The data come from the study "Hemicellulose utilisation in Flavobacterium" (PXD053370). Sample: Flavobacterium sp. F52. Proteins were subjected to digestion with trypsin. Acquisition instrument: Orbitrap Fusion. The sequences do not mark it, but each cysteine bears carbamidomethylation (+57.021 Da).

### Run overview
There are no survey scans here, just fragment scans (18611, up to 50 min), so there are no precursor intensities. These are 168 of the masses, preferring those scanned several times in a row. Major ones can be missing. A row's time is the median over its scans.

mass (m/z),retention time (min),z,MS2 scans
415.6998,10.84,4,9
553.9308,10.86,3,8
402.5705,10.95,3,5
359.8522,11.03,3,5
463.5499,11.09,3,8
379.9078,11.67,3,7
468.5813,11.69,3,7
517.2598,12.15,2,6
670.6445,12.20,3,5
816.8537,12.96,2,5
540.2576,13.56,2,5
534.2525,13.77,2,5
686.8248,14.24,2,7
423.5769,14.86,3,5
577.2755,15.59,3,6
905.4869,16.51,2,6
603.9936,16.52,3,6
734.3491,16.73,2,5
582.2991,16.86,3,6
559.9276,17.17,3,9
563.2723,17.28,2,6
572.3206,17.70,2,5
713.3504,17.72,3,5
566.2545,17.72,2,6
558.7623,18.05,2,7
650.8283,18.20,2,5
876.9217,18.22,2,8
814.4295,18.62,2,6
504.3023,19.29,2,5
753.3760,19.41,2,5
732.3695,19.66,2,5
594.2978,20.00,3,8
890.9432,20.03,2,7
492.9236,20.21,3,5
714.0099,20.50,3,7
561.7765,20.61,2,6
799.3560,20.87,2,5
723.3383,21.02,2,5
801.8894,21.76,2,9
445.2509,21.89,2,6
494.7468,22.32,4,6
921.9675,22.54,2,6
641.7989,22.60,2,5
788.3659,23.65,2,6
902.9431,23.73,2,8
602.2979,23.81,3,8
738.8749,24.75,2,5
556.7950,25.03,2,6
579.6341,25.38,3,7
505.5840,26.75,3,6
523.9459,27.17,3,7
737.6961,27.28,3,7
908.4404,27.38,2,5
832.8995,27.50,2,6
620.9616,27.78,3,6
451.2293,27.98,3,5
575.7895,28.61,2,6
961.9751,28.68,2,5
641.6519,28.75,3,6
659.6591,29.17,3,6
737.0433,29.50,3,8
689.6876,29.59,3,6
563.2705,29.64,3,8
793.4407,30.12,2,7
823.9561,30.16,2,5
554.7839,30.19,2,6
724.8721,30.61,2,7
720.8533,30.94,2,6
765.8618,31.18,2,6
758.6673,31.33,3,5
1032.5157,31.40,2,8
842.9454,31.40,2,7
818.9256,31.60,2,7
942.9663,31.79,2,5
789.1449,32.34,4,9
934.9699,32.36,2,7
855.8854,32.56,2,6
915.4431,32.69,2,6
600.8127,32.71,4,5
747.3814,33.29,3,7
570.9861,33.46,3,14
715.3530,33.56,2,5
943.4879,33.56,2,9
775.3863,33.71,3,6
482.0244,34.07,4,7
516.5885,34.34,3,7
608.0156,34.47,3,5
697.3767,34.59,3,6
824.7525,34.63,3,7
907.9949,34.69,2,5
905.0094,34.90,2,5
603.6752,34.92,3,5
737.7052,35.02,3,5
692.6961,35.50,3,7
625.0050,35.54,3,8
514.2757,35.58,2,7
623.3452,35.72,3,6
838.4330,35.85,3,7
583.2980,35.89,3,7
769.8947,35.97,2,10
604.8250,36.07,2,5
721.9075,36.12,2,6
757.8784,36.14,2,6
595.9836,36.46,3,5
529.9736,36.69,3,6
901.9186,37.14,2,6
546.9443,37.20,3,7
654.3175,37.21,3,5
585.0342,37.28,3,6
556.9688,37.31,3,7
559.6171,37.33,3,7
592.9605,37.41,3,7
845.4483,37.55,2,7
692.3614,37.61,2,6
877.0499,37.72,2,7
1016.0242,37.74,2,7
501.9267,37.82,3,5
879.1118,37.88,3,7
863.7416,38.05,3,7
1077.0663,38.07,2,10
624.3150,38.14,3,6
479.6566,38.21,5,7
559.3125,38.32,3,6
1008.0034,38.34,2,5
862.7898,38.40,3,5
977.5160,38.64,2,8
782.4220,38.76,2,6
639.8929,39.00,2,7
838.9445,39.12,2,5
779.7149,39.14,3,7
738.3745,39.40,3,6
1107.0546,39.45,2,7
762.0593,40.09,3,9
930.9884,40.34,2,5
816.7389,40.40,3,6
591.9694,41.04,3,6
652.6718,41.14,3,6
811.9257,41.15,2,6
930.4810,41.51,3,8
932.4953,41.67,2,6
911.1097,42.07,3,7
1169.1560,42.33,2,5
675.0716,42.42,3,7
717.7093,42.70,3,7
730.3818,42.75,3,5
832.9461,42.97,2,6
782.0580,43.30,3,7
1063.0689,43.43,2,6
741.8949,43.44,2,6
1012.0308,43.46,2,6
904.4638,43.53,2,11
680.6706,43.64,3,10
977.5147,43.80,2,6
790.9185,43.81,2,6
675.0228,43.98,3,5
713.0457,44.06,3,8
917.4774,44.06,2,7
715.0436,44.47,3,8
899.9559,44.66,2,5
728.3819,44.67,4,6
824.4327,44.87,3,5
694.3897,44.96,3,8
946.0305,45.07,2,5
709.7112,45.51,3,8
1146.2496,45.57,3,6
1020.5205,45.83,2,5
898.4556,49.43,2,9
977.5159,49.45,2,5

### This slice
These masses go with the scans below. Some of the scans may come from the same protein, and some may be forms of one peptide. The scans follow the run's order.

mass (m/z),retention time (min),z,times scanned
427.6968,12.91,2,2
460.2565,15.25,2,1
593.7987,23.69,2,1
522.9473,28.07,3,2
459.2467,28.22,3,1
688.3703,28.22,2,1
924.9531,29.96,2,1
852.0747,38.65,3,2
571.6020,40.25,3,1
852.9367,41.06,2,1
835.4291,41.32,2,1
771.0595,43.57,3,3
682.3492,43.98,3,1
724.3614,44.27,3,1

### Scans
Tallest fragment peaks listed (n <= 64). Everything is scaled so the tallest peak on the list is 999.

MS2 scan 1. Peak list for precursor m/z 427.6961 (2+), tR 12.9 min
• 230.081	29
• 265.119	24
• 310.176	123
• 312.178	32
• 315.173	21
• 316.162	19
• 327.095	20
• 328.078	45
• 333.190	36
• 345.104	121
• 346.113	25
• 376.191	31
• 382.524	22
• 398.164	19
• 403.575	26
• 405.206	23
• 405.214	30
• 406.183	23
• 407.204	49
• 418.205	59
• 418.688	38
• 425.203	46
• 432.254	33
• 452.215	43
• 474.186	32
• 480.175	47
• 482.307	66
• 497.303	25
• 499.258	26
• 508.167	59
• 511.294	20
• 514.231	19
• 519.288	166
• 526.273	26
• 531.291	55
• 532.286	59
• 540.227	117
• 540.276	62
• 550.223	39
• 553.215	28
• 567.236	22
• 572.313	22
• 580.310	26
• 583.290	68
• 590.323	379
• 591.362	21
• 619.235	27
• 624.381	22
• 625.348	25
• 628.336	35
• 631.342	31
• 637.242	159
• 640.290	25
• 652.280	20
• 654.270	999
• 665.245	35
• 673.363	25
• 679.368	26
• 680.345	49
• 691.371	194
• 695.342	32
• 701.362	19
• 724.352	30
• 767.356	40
Sequence: SINDDYK
Confidence in the match: confident
Other candidates: none close
Peaks accounted for:
310.18 y(2) +YK
425.20 y(3) +D
540.23 y(4) +D
654.27 y(5) +N
767.36 y(6) +I
637.24 y(5)-NH3
418.69 precursor-H2O++
345.10 internal NDD
508.17 internal NDDY

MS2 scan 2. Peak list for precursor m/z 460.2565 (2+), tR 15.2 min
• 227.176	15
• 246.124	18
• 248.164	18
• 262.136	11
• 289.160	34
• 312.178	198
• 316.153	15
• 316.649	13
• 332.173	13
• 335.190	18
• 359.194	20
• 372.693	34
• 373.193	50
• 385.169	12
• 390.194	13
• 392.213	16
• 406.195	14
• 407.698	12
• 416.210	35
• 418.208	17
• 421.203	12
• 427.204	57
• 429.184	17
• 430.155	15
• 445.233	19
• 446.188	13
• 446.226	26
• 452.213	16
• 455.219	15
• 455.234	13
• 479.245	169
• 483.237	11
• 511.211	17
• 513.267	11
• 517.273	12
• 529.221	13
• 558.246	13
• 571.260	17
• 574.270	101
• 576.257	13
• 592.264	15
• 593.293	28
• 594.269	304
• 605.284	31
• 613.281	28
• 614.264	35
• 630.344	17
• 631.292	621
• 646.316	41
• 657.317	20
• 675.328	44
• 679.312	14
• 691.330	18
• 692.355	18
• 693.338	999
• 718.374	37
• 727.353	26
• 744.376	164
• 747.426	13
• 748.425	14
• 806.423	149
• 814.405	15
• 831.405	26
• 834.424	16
Sequence: LIVDSGSTK
Confidence in the match: confident
Other candidates: none close
Source protein: BadF-type ATPase (BB050_03001, A0A1G5HCK7, Flavobacterium anhuiense)
Peaks accounted for:
248.16 y(2) +TK
335.19 y(3) +S
392.21 y(4) +G
479.25 y(5) +S
594.27 y(6) +D
693.34 y(7) +V
806.42 y(8) +I
227.18 b(2) +LI
576.26 y(6)-H2O
675.33 y(7)-H2O

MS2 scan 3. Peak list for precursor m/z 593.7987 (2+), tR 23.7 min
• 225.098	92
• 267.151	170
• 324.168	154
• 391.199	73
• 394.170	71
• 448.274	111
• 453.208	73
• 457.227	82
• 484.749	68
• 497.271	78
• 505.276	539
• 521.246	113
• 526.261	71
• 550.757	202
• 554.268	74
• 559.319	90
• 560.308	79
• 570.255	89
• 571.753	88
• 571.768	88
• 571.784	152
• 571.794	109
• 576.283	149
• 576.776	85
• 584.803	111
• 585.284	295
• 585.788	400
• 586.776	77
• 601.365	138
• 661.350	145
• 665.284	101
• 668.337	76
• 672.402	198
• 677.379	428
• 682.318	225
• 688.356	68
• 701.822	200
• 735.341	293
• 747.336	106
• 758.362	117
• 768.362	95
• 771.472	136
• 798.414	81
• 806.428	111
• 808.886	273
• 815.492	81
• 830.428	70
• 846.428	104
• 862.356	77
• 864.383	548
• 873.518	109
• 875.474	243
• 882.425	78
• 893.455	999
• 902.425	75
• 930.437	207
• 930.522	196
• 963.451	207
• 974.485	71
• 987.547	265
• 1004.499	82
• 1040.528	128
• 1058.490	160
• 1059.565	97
Sequence: KQDFYPNFK
Confidence in the match: confident
Other candidates: none close
Source protein: ABC-type transport system, involved in lipoprotein release, permease component (NU08_1488, A0A444VZW1, Flavobacterium anhuiense)
Peaks accounted for:
505.28 y(4)
668.34 y(5) +Y
930.44 y(7) +DF
1058.49 y(8) +Q
682.32 b(5)
391.20 y(3)-NH3
665.28 b(5)-NH3
585.28 precursor-NH3++
585.79 precursor-NH3++ iso1
Looks chimeric with: AKDTVALEALR [z=2] - y(5) 601.37, y(6) 672.40, y(7) 771.47, y(9) 987.55

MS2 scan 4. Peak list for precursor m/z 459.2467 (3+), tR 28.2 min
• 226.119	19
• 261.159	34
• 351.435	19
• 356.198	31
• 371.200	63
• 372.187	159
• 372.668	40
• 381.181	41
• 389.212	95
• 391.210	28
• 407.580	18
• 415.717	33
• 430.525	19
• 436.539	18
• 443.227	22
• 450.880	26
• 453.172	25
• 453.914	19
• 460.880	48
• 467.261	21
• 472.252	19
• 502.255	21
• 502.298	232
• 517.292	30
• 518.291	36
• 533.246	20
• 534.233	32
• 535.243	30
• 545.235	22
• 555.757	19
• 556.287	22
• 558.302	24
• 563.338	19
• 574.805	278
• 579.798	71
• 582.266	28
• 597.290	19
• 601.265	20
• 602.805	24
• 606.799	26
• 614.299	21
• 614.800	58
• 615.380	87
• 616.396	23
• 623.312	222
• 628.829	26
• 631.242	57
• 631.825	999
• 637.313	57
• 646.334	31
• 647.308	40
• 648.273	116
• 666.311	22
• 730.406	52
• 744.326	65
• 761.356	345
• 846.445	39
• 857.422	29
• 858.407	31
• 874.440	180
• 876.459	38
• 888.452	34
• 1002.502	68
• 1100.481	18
Sequence: LNDRFDILQNK
Confidence in the match: confident
Other candidates: none close
Source protein: BadF-type ATPase (BB050_03001, A0A1G5HCK7, Flavobacterium anhuiense)
Peaks accounted for:
389.21 y(3) +QNK
502.30 y(4) +L
615.38 y(5) +I
730.41 y(6) +D
517.29 y(8)++ +RF
574.81 y(9)++ +D
631.83 y(10)++ +N
646.33 b(5)
761.36 b(6) +D
381.18 b(6)++
874.44 b(7) +I
371.20 y(3)-H2O
372.19 y(3)-NH3
623.31 y(10)-NH3++
744.33 b(6)-NH3
372.67 b(6)-NH3++
606.80 b(10)-NH3++
846.45 a(7)
533.25 internal NDRF
534.23 internal DRFD

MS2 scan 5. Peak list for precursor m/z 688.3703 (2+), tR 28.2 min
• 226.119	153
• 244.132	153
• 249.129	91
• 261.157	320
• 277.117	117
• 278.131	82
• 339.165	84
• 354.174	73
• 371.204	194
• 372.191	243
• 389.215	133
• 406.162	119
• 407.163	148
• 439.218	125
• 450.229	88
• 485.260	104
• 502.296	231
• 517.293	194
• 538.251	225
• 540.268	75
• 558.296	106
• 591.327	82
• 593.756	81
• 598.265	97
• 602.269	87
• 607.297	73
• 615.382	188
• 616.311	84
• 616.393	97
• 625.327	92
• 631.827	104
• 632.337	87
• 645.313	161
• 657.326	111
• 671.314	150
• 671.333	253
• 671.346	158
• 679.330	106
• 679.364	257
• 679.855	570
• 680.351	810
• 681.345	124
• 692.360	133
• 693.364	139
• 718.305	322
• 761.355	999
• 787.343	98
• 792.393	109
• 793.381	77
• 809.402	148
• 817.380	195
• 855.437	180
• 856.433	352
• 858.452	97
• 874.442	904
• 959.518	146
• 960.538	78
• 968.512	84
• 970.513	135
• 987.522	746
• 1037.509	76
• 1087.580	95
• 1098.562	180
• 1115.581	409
The same neutral mass as scan 4, in a different charge state and at about the same time. The peaks in common include scan 4's b(6), b(7), y(3), y(4), y(5), y(8)++ and y(10)++.
Sequence: LNDRFDILQNK
Confidence in the match: confident
Other candidates: none close
Source protein: BadF-type ATPase (BB050_03001, A0A1G5HCK7, Flavobacterium anhuiense)
Peaks accounted for:
261.16 y(2) +NK
389.22 y(3) +Q
502.30 y(4) +L
615.38 y(5) +I
517.29 y(8)++ +RFD
631.83 y(10)++ +ND
761.36 b(6)
874.44 b(7) +I
987.52 b(8) +L
1115.58 b(9) +Q
558.30 b(9)++
244.13 y(2)-NH3
371.20 y(3)-H2O
372.19 y(3)-NH3
856.43 b(7)-H2O
485.26 b(8)-H2O++
1098.56 b(9)-NH3
679.36 precursor-H2O++
679.86 precursor-NH3++
680.35 precursor-NH3++ iso1

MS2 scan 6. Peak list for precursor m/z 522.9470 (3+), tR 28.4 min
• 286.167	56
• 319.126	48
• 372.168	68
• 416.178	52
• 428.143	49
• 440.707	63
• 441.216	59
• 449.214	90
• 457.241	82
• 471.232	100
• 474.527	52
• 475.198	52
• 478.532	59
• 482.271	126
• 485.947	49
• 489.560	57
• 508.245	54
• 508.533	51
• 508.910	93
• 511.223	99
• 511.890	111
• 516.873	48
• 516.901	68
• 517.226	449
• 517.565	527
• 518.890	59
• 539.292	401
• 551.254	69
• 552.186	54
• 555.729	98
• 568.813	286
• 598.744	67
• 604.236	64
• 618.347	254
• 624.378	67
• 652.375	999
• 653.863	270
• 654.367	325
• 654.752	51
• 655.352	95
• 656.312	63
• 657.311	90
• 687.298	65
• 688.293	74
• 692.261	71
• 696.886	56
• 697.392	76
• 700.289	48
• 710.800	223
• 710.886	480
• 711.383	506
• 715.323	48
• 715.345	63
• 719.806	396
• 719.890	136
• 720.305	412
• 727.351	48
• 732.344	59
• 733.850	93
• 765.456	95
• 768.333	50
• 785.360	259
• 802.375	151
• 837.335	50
Sequence: RPIDGLIAYHVANQ
Confidence in the match: confident
Other candidates: none close
Source protein: BadF-type ATPase (BB050_03001, A0A1G5HCK7, Flavobacterium anhuiense)
Peaks accounted for:
802.38 y(7)
482.27 b(4)
539.29 b(5) +G
652.38 b(6) +L
765.46 b(7) +I
568.81 b(10)++ +AYH
618.35 b(11)++ +V
653.86 b(12)++ +A
710.89 b(13)++ +N
551.25 y(5)-NH3
785.36 y(7)-NH3
624.38 a(6)
372.17 internal AYH
471.23 internal AYHV
654.37 b(12)++ iso1
711.38 b(13)++ iso1

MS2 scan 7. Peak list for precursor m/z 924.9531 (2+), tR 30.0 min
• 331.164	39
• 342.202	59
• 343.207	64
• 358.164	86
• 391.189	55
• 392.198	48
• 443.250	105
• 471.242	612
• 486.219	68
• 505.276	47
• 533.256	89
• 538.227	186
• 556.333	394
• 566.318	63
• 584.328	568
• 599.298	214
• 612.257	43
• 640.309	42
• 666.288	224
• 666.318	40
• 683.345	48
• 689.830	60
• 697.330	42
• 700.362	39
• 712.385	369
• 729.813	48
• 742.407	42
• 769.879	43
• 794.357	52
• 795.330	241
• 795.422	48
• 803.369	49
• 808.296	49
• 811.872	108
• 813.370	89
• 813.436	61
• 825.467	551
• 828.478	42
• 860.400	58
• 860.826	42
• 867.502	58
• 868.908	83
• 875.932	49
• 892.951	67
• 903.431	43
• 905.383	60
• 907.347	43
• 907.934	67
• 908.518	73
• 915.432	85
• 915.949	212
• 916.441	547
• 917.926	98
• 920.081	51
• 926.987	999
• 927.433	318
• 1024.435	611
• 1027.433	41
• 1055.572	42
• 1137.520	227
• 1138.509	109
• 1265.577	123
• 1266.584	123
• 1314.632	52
Sequence: LIDEIQLTQEQM[Oxidation]SER
Confidence in the match: confident
Other candidates: none close
Source protein: ParB-like partition protein (NU08_4258, A0A444VSX4, Flavobacterium anhuiense)
Peaks accounted for:
391.19 y(3) +SER
538.23 y(4) +M[Oxidation]
666.29 y(5) +Q
795.33 y(6) +E
1024.44 y(8) +TQ
1137.52 y(9) +L
1265.58 y(10) +Q
689.83 y(11)++ +I
811.87 y(13)++ +DE
342.20 b(3) +LID
471.24 b(4) +E
584.33 b(5) +I
712.39 b(6) +Q
825.47 b(7) +L
905.38 y(7)-H2O
566.32 b(5)-H2O
908.52 b(8)-H2O
443.25 a(4)
556.33 a(5)
892.95 precursor-CH4SO++
915.95 precursor-H2O++
916.44 precursor-NH3++
486.22 internal DEIQ
1266.58 y(10) iso1

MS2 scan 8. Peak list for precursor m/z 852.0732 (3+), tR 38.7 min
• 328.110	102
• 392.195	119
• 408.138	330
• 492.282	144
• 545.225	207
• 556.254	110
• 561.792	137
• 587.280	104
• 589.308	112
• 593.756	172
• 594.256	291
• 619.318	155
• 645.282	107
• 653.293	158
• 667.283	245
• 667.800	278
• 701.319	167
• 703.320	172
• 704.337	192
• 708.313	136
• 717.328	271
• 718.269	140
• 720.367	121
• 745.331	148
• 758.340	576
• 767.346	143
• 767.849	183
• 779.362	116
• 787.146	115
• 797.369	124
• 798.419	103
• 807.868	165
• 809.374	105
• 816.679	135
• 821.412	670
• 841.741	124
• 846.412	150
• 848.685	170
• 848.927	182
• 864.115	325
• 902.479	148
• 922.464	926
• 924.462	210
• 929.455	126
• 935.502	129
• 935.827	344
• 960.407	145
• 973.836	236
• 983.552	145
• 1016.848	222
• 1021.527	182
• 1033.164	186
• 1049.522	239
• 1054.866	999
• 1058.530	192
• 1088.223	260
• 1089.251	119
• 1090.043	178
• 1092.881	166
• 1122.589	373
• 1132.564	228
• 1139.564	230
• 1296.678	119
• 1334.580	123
Sequence: no peptide assigned

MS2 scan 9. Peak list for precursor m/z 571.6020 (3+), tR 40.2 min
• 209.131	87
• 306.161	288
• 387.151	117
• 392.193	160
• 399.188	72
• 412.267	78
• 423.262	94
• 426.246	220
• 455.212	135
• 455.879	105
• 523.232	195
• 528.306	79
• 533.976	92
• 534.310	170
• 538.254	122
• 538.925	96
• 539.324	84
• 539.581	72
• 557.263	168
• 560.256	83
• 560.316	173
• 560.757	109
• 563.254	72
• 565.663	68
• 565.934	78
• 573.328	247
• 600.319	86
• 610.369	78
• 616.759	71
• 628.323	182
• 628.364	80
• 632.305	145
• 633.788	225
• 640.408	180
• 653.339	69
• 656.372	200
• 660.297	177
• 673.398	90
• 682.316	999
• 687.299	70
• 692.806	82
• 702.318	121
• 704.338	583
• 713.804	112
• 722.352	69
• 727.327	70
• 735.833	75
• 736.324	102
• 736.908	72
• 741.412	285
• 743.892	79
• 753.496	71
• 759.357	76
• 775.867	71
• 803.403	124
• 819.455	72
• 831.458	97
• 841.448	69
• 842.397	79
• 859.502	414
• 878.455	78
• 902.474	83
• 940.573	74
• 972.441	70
Sequence: YSVPFFMHPVSDMR
Confidence in the match: probable
Other candidates: none close
Peaks accounted for:
306.16 y(2) +MR
704.34 y(6)
972.44 y(8) +MH
560.26 y(9)++ +F
633.79 y(10)++ +F
682.32 y(11)++ +P
455.21 y(11)+++
392.19 internal PFF
399.19 internal PVSD
523.23 internal PFFM
660.30 internal PFFMH
560.76 y(9)++ iso1

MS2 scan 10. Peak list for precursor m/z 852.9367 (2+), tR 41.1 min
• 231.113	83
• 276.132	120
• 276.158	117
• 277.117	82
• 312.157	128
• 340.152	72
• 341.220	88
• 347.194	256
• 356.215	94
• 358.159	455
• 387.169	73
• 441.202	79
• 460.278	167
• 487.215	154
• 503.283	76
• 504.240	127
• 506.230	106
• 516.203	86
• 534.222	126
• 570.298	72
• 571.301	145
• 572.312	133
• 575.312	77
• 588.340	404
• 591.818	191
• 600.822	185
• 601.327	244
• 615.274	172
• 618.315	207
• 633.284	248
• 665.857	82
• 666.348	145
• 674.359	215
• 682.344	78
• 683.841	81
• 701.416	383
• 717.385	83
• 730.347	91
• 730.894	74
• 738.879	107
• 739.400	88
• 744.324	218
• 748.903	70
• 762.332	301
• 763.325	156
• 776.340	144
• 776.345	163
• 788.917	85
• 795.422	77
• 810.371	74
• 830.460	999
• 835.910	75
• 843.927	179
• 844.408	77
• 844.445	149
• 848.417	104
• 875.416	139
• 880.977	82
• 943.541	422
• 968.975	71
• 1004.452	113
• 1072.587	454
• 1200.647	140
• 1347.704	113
Sequence: EVEFQELEIQLAEK
Confidence in the match: confident
Other candidates: none close
Source protein: Zn-ribbon protein (NU08_4224, A0A444VSX8, Flavobacterium anhuiense)
Peaks accounted for:
276.16 y(2) +EK
347.19 y(3) +A
460.28 y(4) +L
588.34 y(5) +Q
701.42 y(6) +I
830.46 y(7) +E
943.54 y(8) +L
1072.59 y(9) +E
1200.65 y(10) +Q
600.82 y(10)++
1347.70 y(11) +F
674.36 y(11)++
738.88 y(12)++ +E
358.16 b(3) +EVE
633.28 b(5) +FQ
762.33 b(6) +E
875.42 b(7) +L
1004.45 b(8) +E
571.30 y(5)-NH3
591.82 y(10)-H2O++
665.86 y(11)-NH3++
340.15 b(3)-H2O
487.22 b(4)-H2O
615.27 b(5)-H2O
744.32 b(6)-H2O
843.93 precursor-H2O++
276.13 internal FQ
277.12 internal EF
356.22 internal LEI
504.24 internal VEFQ
534.22 internal EFQE
601.33 y(10)++ iso1

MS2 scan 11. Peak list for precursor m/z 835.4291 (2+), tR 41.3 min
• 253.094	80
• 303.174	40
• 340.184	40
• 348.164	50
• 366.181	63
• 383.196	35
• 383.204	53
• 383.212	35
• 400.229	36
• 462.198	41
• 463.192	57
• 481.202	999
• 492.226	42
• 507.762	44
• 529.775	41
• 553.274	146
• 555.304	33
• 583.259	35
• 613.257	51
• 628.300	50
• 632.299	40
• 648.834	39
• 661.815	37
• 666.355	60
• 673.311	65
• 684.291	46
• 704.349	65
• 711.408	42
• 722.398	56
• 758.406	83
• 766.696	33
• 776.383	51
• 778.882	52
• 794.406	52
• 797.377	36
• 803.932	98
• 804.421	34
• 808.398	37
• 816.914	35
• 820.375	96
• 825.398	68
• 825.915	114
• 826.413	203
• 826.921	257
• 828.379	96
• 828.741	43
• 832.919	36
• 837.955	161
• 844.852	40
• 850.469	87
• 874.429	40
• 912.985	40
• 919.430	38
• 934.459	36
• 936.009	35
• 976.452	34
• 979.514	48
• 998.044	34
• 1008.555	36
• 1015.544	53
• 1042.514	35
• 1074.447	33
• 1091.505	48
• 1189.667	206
Sequence: HDLDPIEIALSYQR
Confidence in the match: confident
Other candidates: none close
Source protein: ParB-like partition protein (NU08_4258, A0A444VSX4, Flavobacterium anhuiense)
Peaks accounted for:
303.17 y(2) +QR
553.27 y(4) +SY
666.36 y(5) +L
850.47 y(7) +IA
979.51 y(8) +E
1189.67 y(10) +PI
253.09 b(2) +HD
366.18 b(3) +L
481.20 b(4) +D
820.38 b(7) +PIE
348.16 b(3)-H2O
463.19 b(4)-H2O
826.41 precursor-H2O++
826.92 precursor-NH3++
340.18 internal PIE

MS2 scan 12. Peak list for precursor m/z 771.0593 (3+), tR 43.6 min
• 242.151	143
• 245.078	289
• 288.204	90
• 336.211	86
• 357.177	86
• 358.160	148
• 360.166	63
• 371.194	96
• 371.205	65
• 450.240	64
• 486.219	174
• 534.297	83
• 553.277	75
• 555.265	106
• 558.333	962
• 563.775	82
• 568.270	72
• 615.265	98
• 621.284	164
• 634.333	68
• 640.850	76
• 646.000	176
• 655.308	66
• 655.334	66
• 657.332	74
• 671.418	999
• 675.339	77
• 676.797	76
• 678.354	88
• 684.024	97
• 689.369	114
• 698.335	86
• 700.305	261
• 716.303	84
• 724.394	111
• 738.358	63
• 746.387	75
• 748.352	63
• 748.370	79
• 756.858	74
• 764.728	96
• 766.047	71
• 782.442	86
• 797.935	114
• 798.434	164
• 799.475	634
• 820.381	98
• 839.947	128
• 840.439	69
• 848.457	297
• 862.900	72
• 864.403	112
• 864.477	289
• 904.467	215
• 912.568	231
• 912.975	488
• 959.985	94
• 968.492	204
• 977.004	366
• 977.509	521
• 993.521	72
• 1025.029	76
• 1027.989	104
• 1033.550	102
Sequence: DELQETFN[Deamidated]KYELQLGNVLR selected as M+1
Confidence in the match: probable
Other candidates: none close
Source protein: BadF-type ATPase (BB050_03001, A0A1G5HCK7, Flavobacterium anhuiense)
Peaks accounted for:
288.20 y(2) +LR
558.33 y(5) +GNV
671.42 y(6) +L
336.21 y(6)++
799.48 y(7) +Q
912.57 y(8) +L
724.39 y(12)++
797.94 y(13)++ +F
848.46 y(14)++ +T
912.98 y(15)++ +E
977.00 y(16)++ +Q
1033.55 y(17)++ +L
689.37 y(17)+++
245.08 b(2) +DE
358.16 b(3) +L
486.22 b(4) +Q
615.27 b(5) +E
716.30 b(6) +T
820.38 b(13)++
782.44 y(7)-NH3
839.95 y(14)-NH3++
904.47 y(15)-NH3++
968.49 y(16)-NH3++
1025.03 y(17)-NH3++
764.73 precursor-H2O+++
242.15 internal LQ
371.19 internal ELQ
798.43 y(13)++ iso1
977.51 y(16)++ iso1

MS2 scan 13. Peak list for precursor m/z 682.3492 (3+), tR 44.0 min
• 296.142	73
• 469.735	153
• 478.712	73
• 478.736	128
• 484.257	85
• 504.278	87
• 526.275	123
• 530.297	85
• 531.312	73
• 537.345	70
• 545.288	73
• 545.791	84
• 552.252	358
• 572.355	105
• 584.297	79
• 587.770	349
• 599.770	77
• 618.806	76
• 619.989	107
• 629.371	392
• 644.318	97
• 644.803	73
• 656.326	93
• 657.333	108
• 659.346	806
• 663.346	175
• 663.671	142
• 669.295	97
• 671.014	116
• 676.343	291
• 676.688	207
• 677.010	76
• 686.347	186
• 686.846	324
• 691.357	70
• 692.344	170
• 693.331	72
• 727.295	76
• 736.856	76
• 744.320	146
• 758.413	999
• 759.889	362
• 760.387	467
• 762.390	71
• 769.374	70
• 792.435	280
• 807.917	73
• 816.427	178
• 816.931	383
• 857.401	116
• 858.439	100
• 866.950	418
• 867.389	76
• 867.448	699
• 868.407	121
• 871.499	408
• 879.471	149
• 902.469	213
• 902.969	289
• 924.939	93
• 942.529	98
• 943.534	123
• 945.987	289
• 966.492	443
Sequence: IANDNESLVM[Oxidation]ALVENIQR
Confidence in the match: confident
Other candidates: none close
Source protein: ParB-like partition protein (NU08_4258, A0A444VSX4, Flavobacterium anhuiense)
Peaks accounted for:
530.30 y(4)
659.35 y(5) +E
758.41 y(6) +V
871.50 y(7) +L
942.53 y(8) +A
545.29 y(9)++ +M[Oxidation]
816.43 y(14)++
966.49 y(17)++ +AND
744.32 b(7)
857.40 b(8) +L
807.92 y(14)-NH3++
727.30 b(7)-NH3
676.34 precursor-H2O+++
545.79 y(9)++ iso1

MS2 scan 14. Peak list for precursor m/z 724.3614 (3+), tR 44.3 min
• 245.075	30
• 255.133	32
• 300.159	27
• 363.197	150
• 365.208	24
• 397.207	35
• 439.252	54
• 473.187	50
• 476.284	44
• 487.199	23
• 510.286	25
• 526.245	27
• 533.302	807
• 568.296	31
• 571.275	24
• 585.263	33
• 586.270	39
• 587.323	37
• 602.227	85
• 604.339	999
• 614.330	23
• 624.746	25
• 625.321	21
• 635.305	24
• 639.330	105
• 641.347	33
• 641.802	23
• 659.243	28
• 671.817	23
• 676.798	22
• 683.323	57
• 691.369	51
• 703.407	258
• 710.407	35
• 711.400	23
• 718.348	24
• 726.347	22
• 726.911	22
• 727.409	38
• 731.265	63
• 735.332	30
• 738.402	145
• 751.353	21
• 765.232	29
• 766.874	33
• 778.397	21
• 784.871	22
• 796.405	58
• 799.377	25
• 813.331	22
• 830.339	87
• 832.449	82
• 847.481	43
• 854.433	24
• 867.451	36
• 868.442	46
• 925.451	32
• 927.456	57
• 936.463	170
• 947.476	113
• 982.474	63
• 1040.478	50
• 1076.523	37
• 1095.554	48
Sequence: GELPLEVEDLEDEVAGLSTR
Confidence in the match: confident
Other candidates: none close
Source protein: Zn-ribbon protein (NU08_4224, A0A444VSX8, Flavobacterium anhuiense)
Peaks accounted for:
363.20 y(3) +STR
476.28 y(4) +L
533.30 y(5) +G
604.34 y(6) +A
703.41 y(7) +V
832.45 y(8) +E
947.48 y(9) +D
1076.52 y(10) +E
766.87 y(14)++
936.46 y(17)++ +PLE
300.16 b(3) +GEL
397.21 b(4) +P
510.29 b(5) +L
639.33 b(6) +E
738.40 b(7) +V
867.45 b(8) +E
982.47 b(9) +D
1095.55 b(10) +L
927.46 y(17)-H2O++
710.41 a(7)
718.35 precursor-H2O+++
245.08 internal ED
439.25 internal PLEV
473.19 internal EVED
487.20 internal EDLE
568.30 internal PLEVE
683.32 internal PLEVED

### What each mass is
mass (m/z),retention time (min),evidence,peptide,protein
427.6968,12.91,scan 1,SINDDYK,-
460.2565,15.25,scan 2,LIVDSGSTK,BadF-type ATPase (A0A1G5HCK7)
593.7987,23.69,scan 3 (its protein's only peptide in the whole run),KQDFYPNFK,"ABC-type transport system, involved in lipoprotein release, permease component (A0A444VZW1) (rests on one peptide)"
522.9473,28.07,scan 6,RPIDGLIAYHVANQ,BadF-type ATPase (A0A1G5HCK7)
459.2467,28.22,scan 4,LNDRFDILQNK,BadF-type ATPase (A0A1G5HCK7)
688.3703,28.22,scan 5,LNDRFDILQNK,BadF-type ATPase (A0A1G5HCK7)
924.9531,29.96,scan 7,LIDEIQLTQEQM[Oxidation]SER,ParB-like partition protein (A0A444VSX4)
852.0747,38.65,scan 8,unlabelled,-
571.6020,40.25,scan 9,YSVPFFMHPVSDMR,-
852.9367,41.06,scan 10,EVEFQELEIQLAEK,Zn-ribbon protein (A0A444VSX8)
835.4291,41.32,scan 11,HDLDPIEIALSYQR,ParB-like partition protein (A0A444VSX4)
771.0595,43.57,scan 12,DELQETFN[Deamidated]KYELQLGNVLR selected as M+1,BadF-type ATPase (A0A1G5HCK7)
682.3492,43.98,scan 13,IANDNESLVM[Oxidation]ALVENIQR,ParB-like partition protein (A0A444VSX4)
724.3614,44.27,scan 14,GELPLEVEDLEDEVAGLSTR,Zn-ribbon protein (A0A444VSX8)

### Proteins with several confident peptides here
- Scans 2, 4, 5, 6 and 12: 4 peptides of BadF-type ATPase (BB050_03001, A0A1G5HCK7, Flavobacterium anhuiense). These scans cover residues 3-11, 46-56 and 251-283 of its 283 residues.
- Scans 7, 11 and 13: 3 peptides of ParB-like partition protein (NU08_4258, A0A444VSX4, Flavobacterium anhuiense). These scans cover residues 116-162 of its 300 residues.
- Scans 10 and 14: 2 peptides of Zn-ribbon protein (NU08_4224, A0A444VSX8, Flavobacterium anhuiense). These scans cover residues 34-53 and 104-117 of its 259 residues.